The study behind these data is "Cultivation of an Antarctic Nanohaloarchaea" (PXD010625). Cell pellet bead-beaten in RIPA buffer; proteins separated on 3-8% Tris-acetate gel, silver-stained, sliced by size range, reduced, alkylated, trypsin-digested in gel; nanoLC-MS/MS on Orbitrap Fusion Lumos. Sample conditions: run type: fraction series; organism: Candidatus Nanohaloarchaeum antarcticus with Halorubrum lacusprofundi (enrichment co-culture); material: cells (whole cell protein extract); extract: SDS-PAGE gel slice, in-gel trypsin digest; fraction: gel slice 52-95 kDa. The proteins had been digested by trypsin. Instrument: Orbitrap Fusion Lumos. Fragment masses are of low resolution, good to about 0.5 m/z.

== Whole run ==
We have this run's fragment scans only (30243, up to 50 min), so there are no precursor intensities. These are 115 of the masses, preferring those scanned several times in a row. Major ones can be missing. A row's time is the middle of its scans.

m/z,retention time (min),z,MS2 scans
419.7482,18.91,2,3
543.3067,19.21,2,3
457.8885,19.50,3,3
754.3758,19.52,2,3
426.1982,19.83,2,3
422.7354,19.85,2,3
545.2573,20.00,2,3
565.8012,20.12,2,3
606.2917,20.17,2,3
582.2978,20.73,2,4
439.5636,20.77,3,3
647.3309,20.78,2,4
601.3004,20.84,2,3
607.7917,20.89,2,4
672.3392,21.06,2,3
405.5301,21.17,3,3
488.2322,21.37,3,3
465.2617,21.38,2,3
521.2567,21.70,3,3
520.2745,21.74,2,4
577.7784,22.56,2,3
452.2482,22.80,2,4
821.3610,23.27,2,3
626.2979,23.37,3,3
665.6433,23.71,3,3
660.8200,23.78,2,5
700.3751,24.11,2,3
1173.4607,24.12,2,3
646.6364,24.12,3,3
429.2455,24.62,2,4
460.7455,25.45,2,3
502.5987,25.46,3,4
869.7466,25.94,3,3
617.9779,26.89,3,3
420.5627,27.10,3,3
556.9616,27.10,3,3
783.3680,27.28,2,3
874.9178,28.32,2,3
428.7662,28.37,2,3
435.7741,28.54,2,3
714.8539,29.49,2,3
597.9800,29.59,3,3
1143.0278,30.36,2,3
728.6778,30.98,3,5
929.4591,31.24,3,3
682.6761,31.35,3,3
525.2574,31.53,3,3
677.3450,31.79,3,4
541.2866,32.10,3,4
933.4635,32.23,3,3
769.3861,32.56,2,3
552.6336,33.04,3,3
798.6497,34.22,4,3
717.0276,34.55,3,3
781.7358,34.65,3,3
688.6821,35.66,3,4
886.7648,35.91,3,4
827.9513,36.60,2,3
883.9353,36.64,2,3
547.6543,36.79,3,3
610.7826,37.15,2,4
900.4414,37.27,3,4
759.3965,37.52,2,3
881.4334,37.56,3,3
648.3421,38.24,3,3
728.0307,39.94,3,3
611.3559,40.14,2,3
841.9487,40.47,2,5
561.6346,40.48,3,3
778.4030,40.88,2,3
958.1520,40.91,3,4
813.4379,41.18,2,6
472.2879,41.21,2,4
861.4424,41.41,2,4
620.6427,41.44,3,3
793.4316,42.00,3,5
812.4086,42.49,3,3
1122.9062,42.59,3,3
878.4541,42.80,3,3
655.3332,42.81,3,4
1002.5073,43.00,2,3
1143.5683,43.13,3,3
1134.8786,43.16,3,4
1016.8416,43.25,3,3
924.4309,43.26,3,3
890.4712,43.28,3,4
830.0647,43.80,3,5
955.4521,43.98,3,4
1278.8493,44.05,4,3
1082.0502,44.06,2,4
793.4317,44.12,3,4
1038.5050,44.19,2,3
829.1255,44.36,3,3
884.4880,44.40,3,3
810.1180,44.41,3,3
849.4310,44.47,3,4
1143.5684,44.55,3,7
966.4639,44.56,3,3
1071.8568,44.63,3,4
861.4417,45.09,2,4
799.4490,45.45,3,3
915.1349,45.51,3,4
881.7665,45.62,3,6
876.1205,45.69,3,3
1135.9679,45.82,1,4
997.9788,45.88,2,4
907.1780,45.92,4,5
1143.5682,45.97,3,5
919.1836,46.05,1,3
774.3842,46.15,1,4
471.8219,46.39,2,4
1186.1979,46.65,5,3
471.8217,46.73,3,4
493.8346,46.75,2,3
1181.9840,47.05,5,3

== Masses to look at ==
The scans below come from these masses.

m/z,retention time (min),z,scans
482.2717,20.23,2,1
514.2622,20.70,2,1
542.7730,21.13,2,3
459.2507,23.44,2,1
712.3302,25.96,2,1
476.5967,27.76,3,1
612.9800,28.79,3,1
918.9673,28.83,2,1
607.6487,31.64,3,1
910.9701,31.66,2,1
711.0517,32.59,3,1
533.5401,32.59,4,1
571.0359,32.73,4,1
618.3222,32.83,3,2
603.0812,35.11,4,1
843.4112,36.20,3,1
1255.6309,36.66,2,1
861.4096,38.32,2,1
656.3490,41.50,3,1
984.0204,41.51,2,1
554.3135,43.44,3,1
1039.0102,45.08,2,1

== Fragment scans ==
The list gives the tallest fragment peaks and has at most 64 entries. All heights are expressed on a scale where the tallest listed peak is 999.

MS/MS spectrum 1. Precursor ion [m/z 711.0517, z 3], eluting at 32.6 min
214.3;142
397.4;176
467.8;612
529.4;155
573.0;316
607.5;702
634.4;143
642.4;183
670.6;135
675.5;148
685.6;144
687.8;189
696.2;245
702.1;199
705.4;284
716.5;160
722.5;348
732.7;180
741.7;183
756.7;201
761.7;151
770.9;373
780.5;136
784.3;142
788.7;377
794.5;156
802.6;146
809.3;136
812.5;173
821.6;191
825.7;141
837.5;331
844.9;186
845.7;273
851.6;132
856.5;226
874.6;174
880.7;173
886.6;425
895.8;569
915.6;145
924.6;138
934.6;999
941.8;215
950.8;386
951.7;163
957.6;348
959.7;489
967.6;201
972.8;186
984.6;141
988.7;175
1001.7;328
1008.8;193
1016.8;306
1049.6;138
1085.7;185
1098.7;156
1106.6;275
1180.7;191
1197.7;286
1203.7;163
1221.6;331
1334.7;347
Peak annotations: 214.3 [b2] | 397.4 [y3] | 467.8 [y8²⁺] | 607.5 [y5] | 722.5 [y6] | 788.7 [y14²⁺] | 802.6 [b15-H2O²⁺] | 837.5 [y7] | 844.9 [y15²⁺] | 886.6 [y16-H2O²⁺] | 895.8 [y16²⁺] | 934.6 [y8] | 959.7 [y17²⁺] | 1016.8 [y18²⁺] | 1049.6 [y9] | 1106.6 [y10] | 1180.7 [b11-NH3] | 1197.7 [b11] | 1203.7 [y11-H2O] | 1221.6 [y11] | 1334.7 [y12]
Possible sequences:
1. VNQTLLKLDGDPDDPIHLK (confidence 99%)

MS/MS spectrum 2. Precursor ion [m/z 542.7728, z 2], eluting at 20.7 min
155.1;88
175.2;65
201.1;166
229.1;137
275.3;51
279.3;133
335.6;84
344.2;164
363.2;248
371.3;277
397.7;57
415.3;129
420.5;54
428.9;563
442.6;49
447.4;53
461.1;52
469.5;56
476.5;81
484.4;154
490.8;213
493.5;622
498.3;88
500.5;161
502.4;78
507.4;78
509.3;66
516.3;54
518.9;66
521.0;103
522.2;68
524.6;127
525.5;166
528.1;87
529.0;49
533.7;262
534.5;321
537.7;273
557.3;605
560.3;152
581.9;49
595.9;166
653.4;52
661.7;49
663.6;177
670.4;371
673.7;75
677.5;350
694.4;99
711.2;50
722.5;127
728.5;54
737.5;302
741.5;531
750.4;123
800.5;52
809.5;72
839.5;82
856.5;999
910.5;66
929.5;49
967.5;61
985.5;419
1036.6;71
Peak annotations: 175.2 [y1] | 201.1 [a2] | 229.1 [b2] | 279.3 [y4²⁺] | 344.2 [b3] | 363.2 [y3] | 371.3 [y6²⁺] | 415.3 [b4] | 428.9 [y7²⁺] | 484.4 [y8-H2O²⁺] | 493.5 [y8²⁺] | 533.7 [p-H2O²⁺] | 557.3 [y4] | 653.4 [y5-NH3] | 670.4 [y5] | 694.4 [a6] | 722.5 [b6] | 741.5 [y6] | 809.5 [b7] | 839.5 [y7-NH3] | 856.5 [y7] | 910.5 [b8] | 967.5 [y8-H2O] | 985.5 [y8]
Possible sequences:
1. VEDALH[Carbamidomethyl]STR (confidence 90%)

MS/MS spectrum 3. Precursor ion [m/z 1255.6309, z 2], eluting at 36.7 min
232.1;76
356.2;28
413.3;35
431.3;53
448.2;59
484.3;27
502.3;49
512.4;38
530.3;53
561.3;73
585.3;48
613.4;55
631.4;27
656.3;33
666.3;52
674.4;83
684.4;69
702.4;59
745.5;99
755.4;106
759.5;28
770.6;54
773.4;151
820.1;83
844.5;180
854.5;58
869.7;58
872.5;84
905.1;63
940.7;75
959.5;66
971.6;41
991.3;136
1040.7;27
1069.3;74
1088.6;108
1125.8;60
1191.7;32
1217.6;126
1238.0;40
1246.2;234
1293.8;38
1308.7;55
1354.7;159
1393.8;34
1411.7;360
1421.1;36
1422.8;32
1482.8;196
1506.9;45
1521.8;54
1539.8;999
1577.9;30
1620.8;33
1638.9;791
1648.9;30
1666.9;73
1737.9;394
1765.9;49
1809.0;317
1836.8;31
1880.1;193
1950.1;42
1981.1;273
Peak annotations: 232.1 [y2] | 356.2 [b3-H2O] | 413.3 [b4-H2O] | 448.2 [y4] | 502.3 [a5] | 512.4 [b5-H2O] | 530.3 [b5] | 561.3 [y5] | 613.4 [b6-H2O] | 631.4 [b6] | 656.3 [y6-H2O] | 674.4 [y6] | 684.4 [b7-H2O] | 702.4 [b7] | 745.5 [y7] | 755.4 [b8-H2O] | 770.6 [y15²⁺] | 773.4 [b8] | 820.1 [y16²⁺] | 844.5 [y8] | 854.5 [b9-H2O] | 869.7 [y17²⁺] | 872.5 [b9] | 905.1 [y18²⁺] | 940.7 [y19²⁺] | 959.5 [y9] | 971.6 [b10] | 991.3 [y20²⁺] | 1040.7 [y21²⁺] | 1069.3 [y22²⁺] | 1088.6 [y10] | 1125.8 [y23²⁺] | 1217.6 [y11] | 1293.8 [b14] | 1354.7 [y12] | 1393.8 [y13-H2O] | 1411.7 [y13] | 1422.8 [b15] | 1482.8 [y14] | 1521.8 [y15-H2O] | 1539.8 [y15] | 1620.8 [y16-H2O] | 1638.9 [y16] | 1648.9 [b17-H2O] | 1666.9 [b17] | 1737.9 [y17] | 1765.9 [b18] | 1809.0 [y18] | 1836.8 [b19] | 1880.1 [y19] | 1950.1 [b20] | 1981.1 [y20]
Possible sequences:
1. EMLGVTAAVVGAGHEEDVALLTDGR (confidence 99%)

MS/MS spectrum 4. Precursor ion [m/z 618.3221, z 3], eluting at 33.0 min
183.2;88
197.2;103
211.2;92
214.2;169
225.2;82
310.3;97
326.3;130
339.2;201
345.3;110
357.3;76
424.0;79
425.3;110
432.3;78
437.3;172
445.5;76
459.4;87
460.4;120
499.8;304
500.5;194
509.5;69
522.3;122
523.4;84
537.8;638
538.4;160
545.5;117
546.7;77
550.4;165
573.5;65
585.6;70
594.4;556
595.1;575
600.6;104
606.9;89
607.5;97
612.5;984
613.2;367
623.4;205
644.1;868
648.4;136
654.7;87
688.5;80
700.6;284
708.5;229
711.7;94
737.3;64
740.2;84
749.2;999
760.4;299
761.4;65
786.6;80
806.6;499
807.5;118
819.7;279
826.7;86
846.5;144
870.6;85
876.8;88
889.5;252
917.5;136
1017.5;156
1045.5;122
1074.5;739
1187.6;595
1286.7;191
Peak annotations: 214.2 [a2] | 225.2 [b2-NH3] | 339.2 [b3-H2O] | 345.3 [y3] | 357.3 [b3] | 437.3 [b4-NH3] | 445.5 [y7²⁺] | 460.4 [y4] | 499.8 [y13³⁺] | 509.5 [y8²⁺] | 537.8 [y9²⁺] | 550.4 [b5-NH3] | 594.4 [y10²⁺] | 606.9 [b11-H2O²⁺] | 612.5 [p-H2O³⁺] | 623.4 [y5] | 644.1 [y11²⁺] | 648.4 [b6-H2O] | 688.5 [b12-H2O²⁺] | 700.6 [y12²⁺] | 749.2 [y13²⁺] | 760.4 [y6] | 806.6 [y14²⁺] | 889.5 [y7] | 1017.5 [y8] | 1074.5 [y9] | 1187.6 [y10] | 1286.7 [y11]
Possible sequences:
1. QLDPLVLGQEHYDVAR (confidence 99%)

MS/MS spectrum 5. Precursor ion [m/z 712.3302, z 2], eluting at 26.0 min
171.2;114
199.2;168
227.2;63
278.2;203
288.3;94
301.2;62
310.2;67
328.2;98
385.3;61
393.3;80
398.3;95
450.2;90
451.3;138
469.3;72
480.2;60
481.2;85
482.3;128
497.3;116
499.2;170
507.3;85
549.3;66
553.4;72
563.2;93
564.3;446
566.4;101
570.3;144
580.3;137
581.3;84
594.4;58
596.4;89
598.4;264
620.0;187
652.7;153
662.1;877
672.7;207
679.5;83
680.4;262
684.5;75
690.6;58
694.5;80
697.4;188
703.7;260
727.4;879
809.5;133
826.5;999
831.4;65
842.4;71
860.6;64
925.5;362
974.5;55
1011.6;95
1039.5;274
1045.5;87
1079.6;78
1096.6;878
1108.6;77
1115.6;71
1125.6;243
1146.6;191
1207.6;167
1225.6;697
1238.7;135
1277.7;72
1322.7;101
Peak annotations: 171.2 [a2] | 199.2 [b2] | 278.2 [y2] | 393.3 [y3] | 507.3 [y4] | 564.3 [y5] | 570.3 [a6] | 580.3 [b6-H2O] | 598.4 [b6] | 662.1 [y12²⁺] | 679.5 [b7-H2O] | 680.4 [b7-NH3] | 697.4 [b7] | 703.7 [p-H2O²⁺] | 727.4 [y6] | 809.5 [y7-NH3] | 826.5 [y7] | 842.4 [b8-H2O] | 860.6 [b8] | 1146.6 [b11] | 1207.6 [y11-H2O] | 1225.6 [y11] | 1277.7 [b12] | 1322.7 [y12]
Possible sequences:
1. TPDGNIVYGNDMK (confidence 45%)
2. TPDGNVIYGNDMK (confidence 25%)
The peaks leave doubt about the order of one residue pair.

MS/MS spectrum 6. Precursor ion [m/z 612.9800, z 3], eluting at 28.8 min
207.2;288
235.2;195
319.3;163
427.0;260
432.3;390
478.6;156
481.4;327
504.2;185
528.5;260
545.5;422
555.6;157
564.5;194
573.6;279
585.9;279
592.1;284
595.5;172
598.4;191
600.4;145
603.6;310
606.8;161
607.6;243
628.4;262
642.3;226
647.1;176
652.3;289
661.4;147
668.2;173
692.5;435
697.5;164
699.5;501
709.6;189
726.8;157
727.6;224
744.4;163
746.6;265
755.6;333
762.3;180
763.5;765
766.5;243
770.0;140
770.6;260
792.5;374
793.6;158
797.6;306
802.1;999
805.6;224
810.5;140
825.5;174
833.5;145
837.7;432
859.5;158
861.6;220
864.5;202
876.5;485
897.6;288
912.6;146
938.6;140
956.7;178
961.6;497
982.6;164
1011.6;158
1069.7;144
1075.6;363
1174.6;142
Peak annotations: 207.2 [a2] | 235.2 [b2] | 319.3 [y3] | 432.3 [y4] | 481.4 [y9²⁺] | 545.5 [y5] | 564.5 [b11-H2O²⁺] | 573.6 [b11²⁺] | 647.1 [b12²⁺] | 692.5 [y6] | 709.6 [y13²⁺] | 744.4 [b7-H2O] | 762.3 [b7] | 763.5 [y7] | 802.1 [y15²⁺] | 837.7 [y16²⁺] | 864.5 [y8] | 876.5 [b8] | 961.6 [y9] | 1075.6 [y10] | 1174.6 [y11]
Possible sequences:
1. YAGQDKVNPTAM[Oxidation]ILSGR (confidence 99%)

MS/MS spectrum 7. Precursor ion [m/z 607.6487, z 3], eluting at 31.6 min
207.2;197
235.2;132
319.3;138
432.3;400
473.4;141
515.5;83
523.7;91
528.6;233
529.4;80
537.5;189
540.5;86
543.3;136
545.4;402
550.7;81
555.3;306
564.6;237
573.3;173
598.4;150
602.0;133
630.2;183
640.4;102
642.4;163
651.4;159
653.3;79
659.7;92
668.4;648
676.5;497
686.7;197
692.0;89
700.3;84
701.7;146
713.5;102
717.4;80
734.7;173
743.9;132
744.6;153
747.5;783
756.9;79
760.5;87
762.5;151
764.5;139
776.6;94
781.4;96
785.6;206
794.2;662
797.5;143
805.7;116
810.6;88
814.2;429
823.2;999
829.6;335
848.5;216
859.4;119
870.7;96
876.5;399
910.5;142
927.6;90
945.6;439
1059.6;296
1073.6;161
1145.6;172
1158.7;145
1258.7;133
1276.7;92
Against scan 6, this peptide measures about 15.99 Da lighter. Recurring here: that scan's b2, b7, b8, b11²⁺, y3, y4 and y5. Shifted by that mass, divided by the ion's charge: that scan's y6 to 676.5, y7 to 747.5, y8 to 848.5, y9 to 945.6, y9²⁺ to 473.4.
Peak annotations: 207.2 [a2] | 235.2 [b2] | 319.3 [y3] | 432.3 [y4] | 473.4 [y9²⁺] | 545.4 [y5] | 564.6 [b11-H2O²⁺] | 573.3 [b11²⁺] | 602.0 [p-H2O³⁺] | 676.5 [y6] | 686.7 [b13-H2O²⁺] | 701.7 [y13²⁺] | 747.5 [y7] | 762.5 [b7] | 794.2 [y15²⁺] | 829.6 [y16²⁺] | 848.5 [y8] | 876.5 [b8] | 927.6 [y9-H2O] | 945.6 [y9] | 1059.6 [y10] | 1145.6 [b11] | 1158.7 [y11] | 1258.7 [b12-H2O] | 1276.7 [b12]
Possible sequences:
1. YAGQDKVNPTAMILSGR (confidence 99%)

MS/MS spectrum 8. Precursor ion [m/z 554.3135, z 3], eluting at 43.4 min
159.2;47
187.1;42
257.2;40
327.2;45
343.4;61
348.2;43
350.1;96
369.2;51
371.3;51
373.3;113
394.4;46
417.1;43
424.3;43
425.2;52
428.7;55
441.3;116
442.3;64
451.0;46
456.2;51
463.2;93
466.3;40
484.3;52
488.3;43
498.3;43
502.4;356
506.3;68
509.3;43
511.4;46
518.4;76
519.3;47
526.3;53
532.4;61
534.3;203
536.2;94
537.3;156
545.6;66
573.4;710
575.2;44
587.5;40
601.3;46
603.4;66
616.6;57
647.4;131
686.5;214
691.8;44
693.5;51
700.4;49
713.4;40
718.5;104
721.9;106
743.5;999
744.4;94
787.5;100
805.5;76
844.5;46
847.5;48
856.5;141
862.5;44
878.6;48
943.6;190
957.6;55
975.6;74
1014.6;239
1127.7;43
Peak annotations: 159.2 [a2] | 187.1 [b2] | 257.2 [y2-NH3] | 350.1 [b3] | 373.3 [y3] | 463.2 [b4] | 484.3 [y4-H2O] | 488.3 [b10²⁺] | 502.4 [y4] | 506.3 [a5] | 534.3 [b5] | 573.4 [y5] | 647.4 [b6] | 686.5 [y6] | 700.4 [b7-H2O] | 718.5 [b7] | 743.5 [y7] | 744.4 [y7 isotope] | 805.5 [b8] | 856.5 [y8] | 943.6 [y9] | 957.6 [b10-H2O] | 975.6 [b10] | 1014.6 [y10] | 1127.7 [y11]
Possible sequences:
1. ADYLAIASLGLAEVVR (confidence 99%)

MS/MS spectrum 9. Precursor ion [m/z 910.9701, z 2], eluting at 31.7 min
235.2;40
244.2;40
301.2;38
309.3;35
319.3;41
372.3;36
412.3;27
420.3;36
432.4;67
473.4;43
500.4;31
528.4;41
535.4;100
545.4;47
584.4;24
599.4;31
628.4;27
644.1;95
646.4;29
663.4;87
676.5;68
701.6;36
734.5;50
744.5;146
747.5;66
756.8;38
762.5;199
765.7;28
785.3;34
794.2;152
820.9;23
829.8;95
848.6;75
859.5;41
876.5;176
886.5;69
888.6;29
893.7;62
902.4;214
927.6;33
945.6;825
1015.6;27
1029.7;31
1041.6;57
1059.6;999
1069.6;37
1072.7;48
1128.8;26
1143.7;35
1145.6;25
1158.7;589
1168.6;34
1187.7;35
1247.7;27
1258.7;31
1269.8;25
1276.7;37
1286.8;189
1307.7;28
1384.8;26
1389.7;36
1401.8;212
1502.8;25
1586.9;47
Same neutral mass as scan 7, in a different charge state and at about the same time. Shared peaks include scan 7's y8, y9, y9²⁺, y10, y11, y13²⁺, y15²⁺ and y16²⁺.
Peak annotations: 235.2 [b2] | 301.2 [y3-H2O] | 319.3 [y3] | 420.3 [b4] | 432.4 [y4] | 473.4 [y9²⁺] | 528.4 [y5-NH3] | 535.4 [b5] | 545.4 [y5] | 644.1 [y12²⁺] | 646.4 [b6-NH3] | 663.4 [b6] | 676.5 [y6] | 701.6 [y13²⁺] | 734.5 [a7] | 744.5 [b7-H2O] | 747.5 [y7] | 762.5 [b7] | 765.7 [y14²⁺] | 794.2 [y15²⁺] | 829.8 [y16²⁺] | 848.6 [y8] | 859.5 [b8-NH3] | 876.5 [b8] | 902.4 [p-H2O²⁺] | 927.6 [y9-H2O] | 945.6 [y9] | 1041.6 [y10-H2O] | 1059.6 [y10] | 1128.8 [b11-NH3] | 1145.6 [b11] | 1158.7 [y11] | 1258.7 [b12-H2O] | 1269.8 [y12-NH3] | 1276.7 [b12] | 1286.8 [y12] | 1384.8 [y13-NH3] | 1389.7 [b13] | 1401.8 [y13] | 1502.8 [b14] | 1586.9 [y15]
Possible sequences:
1. YAGQDKVNPTAMILSGR (confidence 99%)

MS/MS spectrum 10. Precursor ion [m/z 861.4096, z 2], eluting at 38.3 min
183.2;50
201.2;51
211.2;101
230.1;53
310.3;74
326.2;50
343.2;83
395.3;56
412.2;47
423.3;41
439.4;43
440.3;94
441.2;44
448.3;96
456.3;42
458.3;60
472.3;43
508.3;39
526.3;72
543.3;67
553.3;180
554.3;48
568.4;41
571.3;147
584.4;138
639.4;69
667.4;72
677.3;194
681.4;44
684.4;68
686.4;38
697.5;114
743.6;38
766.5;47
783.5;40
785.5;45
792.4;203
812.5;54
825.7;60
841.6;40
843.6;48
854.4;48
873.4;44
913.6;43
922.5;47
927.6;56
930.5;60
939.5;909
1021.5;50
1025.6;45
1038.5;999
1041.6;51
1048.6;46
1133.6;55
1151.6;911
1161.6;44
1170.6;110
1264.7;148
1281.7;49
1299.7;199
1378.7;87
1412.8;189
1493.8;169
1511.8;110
Peak annotations: 201.2 [a2] | 211.2 [b2-H2O] | 326.2 [b3-H2O] | 343.2 [y2-H2O] | 440.3 [b4-H2O] | 448.3 [y3] | 458.3 [b4] | 543.3 [a5] | 553.3 [b5-H2O] | 571.3 [b5] | 667.4 [b6-NH3] | 677.3 [y5] | 684.4 [b6] | 766.5 [b7-NH3] | 783.5 [b7] | 792.4 [y6] | 913.6 [b8-NH3] | 930.5 [b8] | 939.5 [y7] | 1021.5 [y8-NH3] | 1038.5 [y8] | 1133.6 [y9-H2O] | 1151.6 [y9] | 1264.7 [y10] | 1378.7 [y11] | 1493.8 [y12]
Possible sequences:
1. EVDNLLVFDNDSWR (confidence 99%)

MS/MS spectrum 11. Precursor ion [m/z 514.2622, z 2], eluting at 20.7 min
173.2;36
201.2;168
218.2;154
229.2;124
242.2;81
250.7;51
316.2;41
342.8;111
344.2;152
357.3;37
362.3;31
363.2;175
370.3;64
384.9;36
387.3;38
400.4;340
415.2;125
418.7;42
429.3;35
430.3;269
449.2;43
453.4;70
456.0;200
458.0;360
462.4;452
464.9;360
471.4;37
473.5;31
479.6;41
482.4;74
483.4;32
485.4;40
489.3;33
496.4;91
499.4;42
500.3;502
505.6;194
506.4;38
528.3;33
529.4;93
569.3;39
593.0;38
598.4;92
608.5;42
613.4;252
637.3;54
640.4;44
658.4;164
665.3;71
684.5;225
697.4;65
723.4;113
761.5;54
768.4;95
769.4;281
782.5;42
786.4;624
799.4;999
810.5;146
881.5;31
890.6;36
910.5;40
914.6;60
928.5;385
Relative to scan 2, this peptide measures about 57.02 Da lighter. Shared peaks include that scan's b2, b3, b4 and y3. Shifted by that mass, divided by the ion's charge: that scan's b6 to 665.3, y4 to 500.3, y4²⁺ to 250.7, y5 to 613.4, y6 to 684.5.
Peak annotations: 201.2 [a2] | 229.2 [b2] | 250.7 [y4²⁺] | 316.2 [a3] | 342.8 [y6²⁺] | 344.2 [b3] | 363.2 [y3] | 400.4 [y7²⁺] | 415.2 [b4] | 456.0 [y8-H2O²⁺] | 464.9 [y8²⁺] | 482.4 [y4-H2O] | 500.3 [y4] | 505.6 [p-H2O²⁺] | 528.3 [b5] | 613.4 [y5] | 637.3 [a6] | 665.3 [b6] | 684.5 [y6] | 782.5 [y7-NH3] | 799.4 [y7] | 910.5 [y8-H2O] | 928.5 [y8]
Possible sequences:
1. VEDALHSTR (confidence 99%)

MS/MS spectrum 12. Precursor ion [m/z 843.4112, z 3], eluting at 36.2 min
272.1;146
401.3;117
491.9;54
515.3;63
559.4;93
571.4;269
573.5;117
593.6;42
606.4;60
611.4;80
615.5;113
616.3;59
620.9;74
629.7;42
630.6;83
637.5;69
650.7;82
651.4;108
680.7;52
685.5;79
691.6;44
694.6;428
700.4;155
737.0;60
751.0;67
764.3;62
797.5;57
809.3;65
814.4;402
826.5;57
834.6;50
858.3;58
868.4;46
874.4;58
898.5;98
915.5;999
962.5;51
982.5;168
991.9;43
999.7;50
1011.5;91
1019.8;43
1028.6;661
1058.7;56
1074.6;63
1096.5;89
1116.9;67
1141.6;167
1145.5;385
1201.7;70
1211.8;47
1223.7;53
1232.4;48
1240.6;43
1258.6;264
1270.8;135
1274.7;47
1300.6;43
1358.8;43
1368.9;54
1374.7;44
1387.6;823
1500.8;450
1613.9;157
Peak annotations: 272.1 [b3 or y2] | 401.3 [y3] | 491.9 [b9²⁺] | 571.4 [y5] | 573.5 [b10²⁺] | 615.5 [b6] | 616.3 [b6 isotope] | 620.9 [b11-H2O²⁺] | 629.7 [b11²⁺] | 685.5 [b12-H2O²⁺] | 694.6 [b12²⁺] | 700.4 [y6] | 751.0 [b13²⁺] | 797.5 [y7-NH3] | 814.4 [y7] | 898.5 [y8-NH3] | 915.5 [y8] | 982.5 [b9] | 1011.5 [y9-NH3] | 1028.6 [y9] | 1141.6 [y10] | 1145.5 [b10] | 1240.6 [b11-H2O] | 1258.6 [b11] | 1270.8 [y11] | 1387.6 [b12] | 1500.8 [b13] | 1613.9 [b14]
Possible sequences:
1. SPSEITHDDYLEIITNEGIEPR (confidence 99%)

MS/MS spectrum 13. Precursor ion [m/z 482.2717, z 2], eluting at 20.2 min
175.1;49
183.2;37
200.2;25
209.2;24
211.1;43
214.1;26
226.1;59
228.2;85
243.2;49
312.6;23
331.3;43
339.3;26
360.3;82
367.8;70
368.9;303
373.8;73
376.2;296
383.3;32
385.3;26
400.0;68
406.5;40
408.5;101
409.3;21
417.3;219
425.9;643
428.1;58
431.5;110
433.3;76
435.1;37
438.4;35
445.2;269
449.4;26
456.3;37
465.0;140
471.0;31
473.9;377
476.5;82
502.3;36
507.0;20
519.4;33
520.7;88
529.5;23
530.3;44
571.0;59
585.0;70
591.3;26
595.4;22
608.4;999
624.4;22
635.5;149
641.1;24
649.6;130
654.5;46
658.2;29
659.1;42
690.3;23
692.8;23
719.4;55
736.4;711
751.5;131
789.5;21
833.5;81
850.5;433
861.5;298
Peak annotations: 175.1 [y1] | 200.2 [a2] | 211.1 [b2-NH3] | 228.2 [b2] | 331.3 [y3] | 339.3 [b3-NH3] | 368.9 [y6²⁺] | 425.9 [y7²⁺] | 445.2 [y4] | 502.3 [b4-NH3] | 519.4 [b4] | 591.3 [y5-NH3] | 608.4 [y5] | 690.3 [b6] | 719.4 [y6-NH3] | 736.4 [y6] | 789.5 [b7] | 833.5 [y7-NH3] | 850.5 [y7]
Possible sequences:
1. INKYNGVR (confidence 99%)

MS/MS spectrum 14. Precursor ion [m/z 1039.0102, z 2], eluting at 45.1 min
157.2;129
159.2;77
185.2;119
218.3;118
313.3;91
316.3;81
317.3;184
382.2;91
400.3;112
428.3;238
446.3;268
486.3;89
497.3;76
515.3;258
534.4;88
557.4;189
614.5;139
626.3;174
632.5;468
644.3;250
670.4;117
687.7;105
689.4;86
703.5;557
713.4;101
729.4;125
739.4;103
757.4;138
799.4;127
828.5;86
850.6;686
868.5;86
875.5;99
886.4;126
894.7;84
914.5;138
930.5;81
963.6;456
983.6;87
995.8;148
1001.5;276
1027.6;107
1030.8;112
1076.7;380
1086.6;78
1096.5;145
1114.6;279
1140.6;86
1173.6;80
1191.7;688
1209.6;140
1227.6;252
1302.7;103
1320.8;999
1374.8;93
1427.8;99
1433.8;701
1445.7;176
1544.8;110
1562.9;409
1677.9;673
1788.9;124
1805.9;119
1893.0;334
Peak annotations: 157.2 [a2] | 159.2 [immonium W] | 185.2 [b2] | 218.3 [y2] | 317.3 [y3] | 382.2 [b4-H2O] | 400.3 [b4] | 428.3 [y4-H2O] | 446.3 [y4] | 497.3 [b5-H2O] | 515.3 [b5] | 626.3 [b6-H2O] | 632.5 [y5] | 644.3 [b6] | 703.5 [y6] | 729.4 [a7] | 739.4 [b7-H2O] | 757.4 [b7] | 850.6 [y7] | 868.5 [b8-H2O] | 886.4 [b8] | 894.7 [y15-H2O²⁺] | 963.6 [y8] | 983.6 [b9-H2O] | 995.8 [y17²⁺] | 1001.5 [b9] | 1076.7 [y9] | 1086.6 [a10] | 1096.5 [b10-H2O] | 1114.6 [b10] | 1173.6 [y10-H2O] | 1191.7 [y10] | 1209.6 [b11-H2O] | 1227.6 [b11] | 1302.7 [y11-H2O] | 1320.8 [y11] | 1374.8 [b12] | 1427.8 [b13-H2O] | 1433.8 [y12] | 1445.7 [b13] | 1544.8 [y13-H2O] | 1562.9 [y13] | 1677.9 [y14] | 1788.9 [y15-NH3] | 1805.9 [y15] | 1893.0 [y16]
Possible sequences:
1. SPSQDELEDLLFAWEVAK (confidence 99%)

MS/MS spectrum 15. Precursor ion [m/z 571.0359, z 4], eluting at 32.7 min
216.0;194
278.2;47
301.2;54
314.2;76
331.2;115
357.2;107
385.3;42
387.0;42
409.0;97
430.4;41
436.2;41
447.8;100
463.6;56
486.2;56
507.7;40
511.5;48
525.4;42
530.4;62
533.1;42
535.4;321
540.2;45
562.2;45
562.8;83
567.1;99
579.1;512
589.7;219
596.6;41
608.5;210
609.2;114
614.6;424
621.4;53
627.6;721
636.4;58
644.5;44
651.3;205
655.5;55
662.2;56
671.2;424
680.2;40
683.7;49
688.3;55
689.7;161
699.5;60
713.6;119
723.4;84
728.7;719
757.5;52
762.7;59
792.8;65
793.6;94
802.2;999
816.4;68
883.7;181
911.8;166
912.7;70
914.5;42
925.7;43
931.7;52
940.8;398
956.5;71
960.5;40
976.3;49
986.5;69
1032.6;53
Peak annotations: 216.0 [b2 or y3²⁺] | 331.2 [y2] | 409.0 [y7²⁺] | 430.4 [y3] | 447.8 [y12³⁺] | 535.4 [y14³⁺] | 579.1 [y10²⁺] | 589.7 [y15³⁺] | 608.5 [y16³⁺] | 614.6 [y11²⁺] | 627.6 [y17³⁺] | 651.3 [y18³⁺ or a7] | 671.2 [y12²⁺] | 689.7 [y19³⁺] | 728.7 [y13²⁺] | 802.2 [y14²⁺] | 816.4 [y7] | 883.7 [y15²⁺] | 911.8 [y16²⁺] | 914.5 [y8-NH3] | 940.8 [y17²⁺]
Possible sequences:
1. TNDAGGYFDLAPKDLASDVRR (confidence 99%)

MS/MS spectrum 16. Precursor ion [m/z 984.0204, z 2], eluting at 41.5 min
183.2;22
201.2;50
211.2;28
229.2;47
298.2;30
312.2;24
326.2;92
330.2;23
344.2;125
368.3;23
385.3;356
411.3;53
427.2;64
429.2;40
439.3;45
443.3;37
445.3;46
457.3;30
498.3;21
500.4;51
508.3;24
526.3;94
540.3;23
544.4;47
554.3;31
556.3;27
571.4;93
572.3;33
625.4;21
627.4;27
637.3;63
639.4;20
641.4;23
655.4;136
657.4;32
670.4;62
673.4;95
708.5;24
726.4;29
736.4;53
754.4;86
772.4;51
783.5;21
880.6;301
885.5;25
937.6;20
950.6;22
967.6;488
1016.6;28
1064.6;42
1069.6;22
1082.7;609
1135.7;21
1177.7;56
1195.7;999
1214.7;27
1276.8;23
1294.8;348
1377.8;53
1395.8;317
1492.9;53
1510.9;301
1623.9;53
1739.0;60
Peak annotations: 201.2 [a2] | 211.2 [b2-H2O] | 229.2 [b2] | 326.2 [b3-H2O] | 344.2 [b3] | 368.3 [y3-NH3] | 385.3 [y3] | 429.2 [a4] | 439.3 [b4-H2O] | 457.3 [b4] | 500.4 [y4] | 544.4 [a5] | 571.4 [y5] | 572.3 [b5] | 655.4 [b6-H2O] | 670.4 [y6] | 673.4 [b6] | 754.4 [b7-H2O] | 772.4 [b7] | 783.5 [y7] | 880.6 [y8] | 885.5 [b8] | 950.6 [y9-NH3] | 967.6 [y9] | 1064.6 [y10-H2O] | 1069.6 [b10-H2O] | 1082.7 [y10] | 1177.7 [y11-H2O] | 1195.7 [y11] | 1276.8 [y12-H2O] | 1294.8 [y12] | 1377.8 [y13-H2O] | 1395.8 [y13] | 1492.9 [y14-H2O] | 1510.9 [y14] | 1623.9 [y15] | 1739.0 [y16]
Possible sequences:
1. EVDLDTVLDSPIVADPLR (confidence 99%)

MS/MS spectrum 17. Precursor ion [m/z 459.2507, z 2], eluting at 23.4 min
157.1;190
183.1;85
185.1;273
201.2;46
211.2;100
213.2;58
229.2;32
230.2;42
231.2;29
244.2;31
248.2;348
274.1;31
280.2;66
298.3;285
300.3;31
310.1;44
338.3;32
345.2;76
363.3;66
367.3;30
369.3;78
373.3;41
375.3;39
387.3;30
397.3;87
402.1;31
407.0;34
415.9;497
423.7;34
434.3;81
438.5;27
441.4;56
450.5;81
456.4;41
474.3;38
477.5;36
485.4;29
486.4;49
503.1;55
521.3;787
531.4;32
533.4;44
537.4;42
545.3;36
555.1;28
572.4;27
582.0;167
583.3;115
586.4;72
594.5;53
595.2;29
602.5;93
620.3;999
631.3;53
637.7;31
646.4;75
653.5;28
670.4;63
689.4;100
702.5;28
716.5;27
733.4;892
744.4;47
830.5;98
Peak annotations: 157.1 [a2] | 185.1 [b2] | 230.2 [y2-H2O] | 248.2 [y2] | 280.2 [b3-H2O] | 298.3 [b3] | 345.2 [y3-H2O] | 363.3 [y3] | 369.3 [a4] | 397.3 [b4] | 415.9 [y8²⁺] | 434.3 [y4] | 450.5 [p-H2O²⁺] | 521.3 [y5] | 620.3 [y6] | 670.4 [b7] | 716.5 [y7-NH3] | 733.4 [y7] | 830.5 [y8]
Possible sequences:
1. SPLVSADTK (confidence 99%)

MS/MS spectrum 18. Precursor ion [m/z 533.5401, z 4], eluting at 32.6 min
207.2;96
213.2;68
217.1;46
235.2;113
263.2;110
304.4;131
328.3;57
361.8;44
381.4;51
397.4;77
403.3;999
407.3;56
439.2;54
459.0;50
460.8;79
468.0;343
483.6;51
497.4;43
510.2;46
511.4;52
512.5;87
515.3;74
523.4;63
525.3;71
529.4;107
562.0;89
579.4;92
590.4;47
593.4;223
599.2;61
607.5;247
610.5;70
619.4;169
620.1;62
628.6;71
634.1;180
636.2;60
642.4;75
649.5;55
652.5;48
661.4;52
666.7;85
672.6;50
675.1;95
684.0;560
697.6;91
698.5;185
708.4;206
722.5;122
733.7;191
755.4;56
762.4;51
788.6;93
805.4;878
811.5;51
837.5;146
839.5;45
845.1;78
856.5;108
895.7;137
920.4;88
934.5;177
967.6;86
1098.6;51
The same neutral mass as scan 1, in a different charge state and at about the same time. The peaks in common include that scan's y5, y6, y7, y8, y8²⁺, y14²⁺, y15²⁺ and y16²⁺.
Peak annotations: 304.4 [y5²⁺] | 361.8 [y6²⁺] | 397.4 [y3] | 468.0 [y8²⁺] | 525.3 [y9²⁺] | 529.4 [p-H2O⁴⁺] | 607.5 [y5] | 652.5 [b6-NH3] | 722.5 [y6] | 788.6 [y14²⁺] | 811.5 [b15²⁺] | 837.5 [y7] | 845.1 [y15²⁺] | 895.7 [y16²⁺] | 934.5 [y8]
Possible sequences:
1. VNQTLLKLDGDPDDPIHLK (confidence 99%)

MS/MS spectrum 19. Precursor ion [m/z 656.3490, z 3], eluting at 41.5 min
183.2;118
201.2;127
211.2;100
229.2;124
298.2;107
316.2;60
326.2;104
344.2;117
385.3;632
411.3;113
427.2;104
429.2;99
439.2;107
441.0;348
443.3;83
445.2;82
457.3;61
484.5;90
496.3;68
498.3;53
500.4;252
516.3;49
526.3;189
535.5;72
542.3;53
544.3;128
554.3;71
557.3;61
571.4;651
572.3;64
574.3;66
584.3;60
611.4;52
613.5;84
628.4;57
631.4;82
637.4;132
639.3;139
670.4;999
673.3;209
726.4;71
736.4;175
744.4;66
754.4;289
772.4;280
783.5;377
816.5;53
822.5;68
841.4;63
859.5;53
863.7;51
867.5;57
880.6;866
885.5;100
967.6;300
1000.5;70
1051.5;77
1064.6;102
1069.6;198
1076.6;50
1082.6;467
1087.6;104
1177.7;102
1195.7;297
Same neutral mass as scan 16, at another charge and at about the same time. The peaks in common include scan 16's y4, y5, y6, y7, y8, y9, y10 and y11.
Peak annotations: 201.2 [a2] | 211.2 [b2-H2O] | 229.2 [b2] | 316.2 [a3] | 326.2 [b3-H2O] | 344.2 [b3] | 385.3 [y3] | 429.2 [a4] | 439.2 [b4-H2O] | 441.0 [y8²⁺] | 443.3 [b8²⁺] | 457.3 [b4] | 484.5 [y9²⁺] | 500.4 [y4] | 535.5 [b10-H2O²⁺] | 544.3 [b10²⁺ or a5] | 571.4 [y5] | 670.4 [y6] | 673.3 [b6] | 744.4 [a7] | 754.4 [b7-H2O] | 772.4 [b7] | 783.5 [y7] | 867.5 [b8-H2O] | 880.6 [y8] | 885.5 [b8] | 967.6 [y9] | 1000.5 [b9] | 1064.6 [y10-H2O] | 1069.6 [b10-H2O] | 1082.6 [y10] | 1087.6 [b10] | 1177.7 [y11-H2O] | 1195.7 [y11]
Possible sequences:
1. EVDLDTVLDSPIVADPLR (confidence 99%)

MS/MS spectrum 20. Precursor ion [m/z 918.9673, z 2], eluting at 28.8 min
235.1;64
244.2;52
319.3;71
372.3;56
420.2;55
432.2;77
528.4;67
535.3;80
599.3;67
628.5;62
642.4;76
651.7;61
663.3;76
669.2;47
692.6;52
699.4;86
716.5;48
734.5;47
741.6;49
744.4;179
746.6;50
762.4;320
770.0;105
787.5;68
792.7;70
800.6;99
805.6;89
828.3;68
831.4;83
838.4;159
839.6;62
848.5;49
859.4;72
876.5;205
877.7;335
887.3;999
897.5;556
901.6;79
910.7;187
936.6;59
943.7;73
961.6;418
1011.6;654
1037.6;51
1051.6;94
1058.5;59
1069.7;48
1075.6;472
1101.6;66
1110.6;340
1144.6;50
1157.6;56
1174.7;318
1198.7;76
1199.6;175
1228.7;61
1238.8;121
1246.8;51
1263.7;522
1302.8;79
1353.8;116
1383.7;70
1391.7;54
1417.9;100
The same neutral mass as scan 6, at another charge and at about the same time. Shared peaks include scan 6's b7, b8, y3, y4, y6, y9, y10 and y11.
Peak annotations: 235.1 [b2] | 319.3 [y3] | 420.2 [b4] | 432.2 [y4] | 528.4 [y5-NH3] | 535.3 [b5] | 663.3 [b6] | 692.6 [y6] | 734.5 [a7] | 744.4 [b7-H2O] | 762.4 [b7] | 848.5 [a8] | 859.4 [b8-NH3] | 876.5 [b8] | 961.6 [y9] | 1058.5 [y10-NH3] | 1075.6 [y10] | 1157.6 [y11-NH3] | 1174.7 [y11] | 1302.8 [y12] | 1417.9 [y13]
Possible sequences:
1. YAGQDKVNPTAM[Oxidation]ILSGR (confidence 99%)

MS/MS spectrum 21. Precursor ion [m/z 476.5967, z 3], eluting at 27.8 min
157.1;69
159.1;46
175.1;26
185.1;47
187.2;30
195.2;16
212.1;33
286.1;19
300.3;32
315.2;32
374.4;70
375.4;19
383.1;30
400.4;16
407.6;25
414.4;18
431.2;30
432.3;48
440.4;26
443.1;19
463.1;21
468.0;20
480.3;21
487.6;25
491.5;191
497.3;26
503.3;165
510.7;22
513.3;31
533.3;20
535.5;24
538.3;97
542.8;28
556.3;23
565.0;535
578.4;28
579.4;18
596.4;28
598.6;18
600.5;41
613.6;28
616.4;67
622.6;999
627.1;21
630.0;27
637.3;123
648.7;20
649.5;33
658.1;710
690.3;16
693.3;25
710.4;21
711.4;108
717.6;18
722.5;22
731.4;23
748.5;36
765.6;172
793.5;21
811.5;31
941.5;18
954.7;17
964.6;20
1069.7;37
Peak annotations: 175.1 [y1] | 185.1 [b2] | 300.3 [b3] | 491.5 [y9²⁺] | 513.3 [y4] | 565.0 [y10²⁺] | 596.4 [y5-H2O] | 622.6 [y11²⁺] | 658.1 [y12²⁺] | 711.4 [y6]
Possible sequences:
1. LADFGGRPTPLQR (confidence 98%)

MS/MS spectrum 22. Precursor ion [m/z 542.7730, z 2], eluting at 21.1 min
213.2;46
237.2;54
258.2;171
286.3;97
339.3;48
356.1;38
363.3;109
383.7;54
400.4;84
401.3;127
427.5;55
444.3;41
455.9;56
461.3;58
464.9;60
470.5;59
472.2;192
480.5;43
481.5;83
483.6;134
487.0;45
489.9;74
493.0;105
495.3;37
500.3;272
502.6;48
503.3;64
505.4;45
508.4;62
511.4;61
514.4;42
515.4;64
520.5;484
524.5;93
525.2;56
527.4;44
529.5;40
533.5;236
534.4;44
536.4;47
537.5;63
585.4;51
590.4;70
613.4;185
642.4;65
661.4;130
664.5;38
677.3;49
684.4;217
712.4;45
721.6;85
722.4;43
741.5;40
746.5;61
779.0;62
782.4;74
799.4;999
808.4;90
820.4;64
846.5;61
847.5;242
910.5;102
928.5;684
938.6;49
Same precursor as scan 2 and at about the same time. A modification may sit on another residue here, which would move the fragments between the two sites. Recurring here: that scan's b6, b8 and y3.
Peak annotations: 258.2 [a2 or y2-H2O] | 286.3 [b2] | 363.3 [y3] | 400.4 [y7²⁺] | 401.3 [b3] | 444.3 [a4] | 472.2 [b4] | 500.3 [y4] | 585.4 [b5] | 613.4 [y5] | 684.4 [y6] | 722.4 [b6] | 782.4 [y7-NH3] | 799.4 [y7] | 910.5 [b8] | 928.5 [y8]
Possible sequences:
1. [Carbamidomethyl]-VEDALHSTR (confidence 75%)
2. VE[Carbamidomethyl]DALHSTR (confidence 10%)
Localization is not certain.

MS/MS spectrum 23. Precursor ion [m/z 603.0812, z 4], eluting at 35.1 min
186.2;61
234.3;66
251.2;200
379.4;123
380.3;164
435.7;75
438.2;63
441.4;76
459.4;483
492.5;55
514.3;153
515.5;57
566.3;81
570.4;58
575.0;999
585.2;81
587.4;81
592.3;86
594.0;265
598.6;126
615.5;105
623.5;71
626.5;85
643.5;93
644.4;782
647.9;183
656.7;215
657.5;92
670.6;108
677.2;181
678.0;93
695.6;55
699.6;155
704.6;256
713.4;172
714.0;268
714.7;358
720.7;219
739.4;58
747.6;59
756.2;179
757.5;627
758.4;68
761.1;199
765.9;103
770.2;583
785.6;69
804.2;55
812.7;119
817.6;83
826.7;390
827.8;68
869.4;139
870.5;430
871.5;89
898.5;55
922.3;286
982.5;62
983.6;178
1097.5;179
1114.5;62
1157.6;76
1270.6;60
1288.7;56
Peak annotations: 379.4 [y7²⁺] | 435.7 [y8²⁺] | 492.5 [y9²⁺] | 570.4 [y5-NH3] | 587.4 [y5] | 598.6 [p-H2O⁴⁺] | 626.5 [y6-H2O] | 644.4 [y6] | 704.6 [b13-H2O²⁺] | 713.4 [b13²⁺] | 739.4 [y7-H2O] | 757.5 [y7] | 758.4 [y7 isotope] | 761.1 [b14-H2O²⁺] | 765.9 [y21³⁺] | 770.2 [b14²⁺] | 817.6 [b15-H2O²⁺] | 826.7 [b15²⁺] | 870.5 [y8] | 871.5 [y8 isotope] | 983.6 [y9] | 1270.6 [b12-H2O] | 1288.7 [b12]
Possible sequences:
1. LMEIGEGTSEIQHLIIGRELGL at M+1 (confidence 90%)

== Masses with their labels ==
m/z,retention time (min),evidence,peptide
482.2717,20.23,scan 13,INKYNGVR
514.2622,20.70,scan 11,VEDALHSTR
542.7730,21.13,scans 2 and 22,VEDALH[Carbamidomethyl]STR
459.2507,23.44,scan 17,SPLVSADTK
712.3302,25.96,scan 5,TPDGNIVYGNDMK (only a guess)
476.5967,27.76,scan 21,LADFGGRPTPLQR
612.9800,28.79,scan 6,YAGQDKVNPTAM[Oxidation]ILSGR
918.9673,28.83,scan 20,YAGQDKVNPTAM[Oxidation]ILSGR
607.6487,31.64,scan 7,YAGQDKVNPTAMILSGR
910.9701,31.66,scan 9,YAGQDKVNPTAMILSGR
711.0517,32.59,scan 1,VNQTLLKLDGDPDDPIHLK
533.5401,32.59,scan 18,VNQTLLKLDGDPDDPIHLK
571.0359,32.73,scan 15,TNDAGGYFDLAPKDLASDVRR
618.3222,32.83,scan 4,QLDPLVLGQEHYDVAR
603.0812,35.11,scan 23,LMEIGEGTSEIQHLIIGRELGL at M+1
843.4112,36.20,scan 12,SPSEITHDDYLEIITNEGIEPR
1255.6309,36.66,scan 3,EMLGVTAAVVGAGHEEDVALLTDGR
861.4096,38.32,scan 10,EVDNLLVFDNDSWR
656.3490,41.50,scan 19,EVDLDTVLDSPIVADPLR
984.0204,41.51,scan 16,EVDLDTVLDSPIVADPLR
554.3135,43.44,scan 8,ADYLAIASLGLAEVVR
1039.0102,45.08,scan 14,SPSQDELEDLLFAWEVAK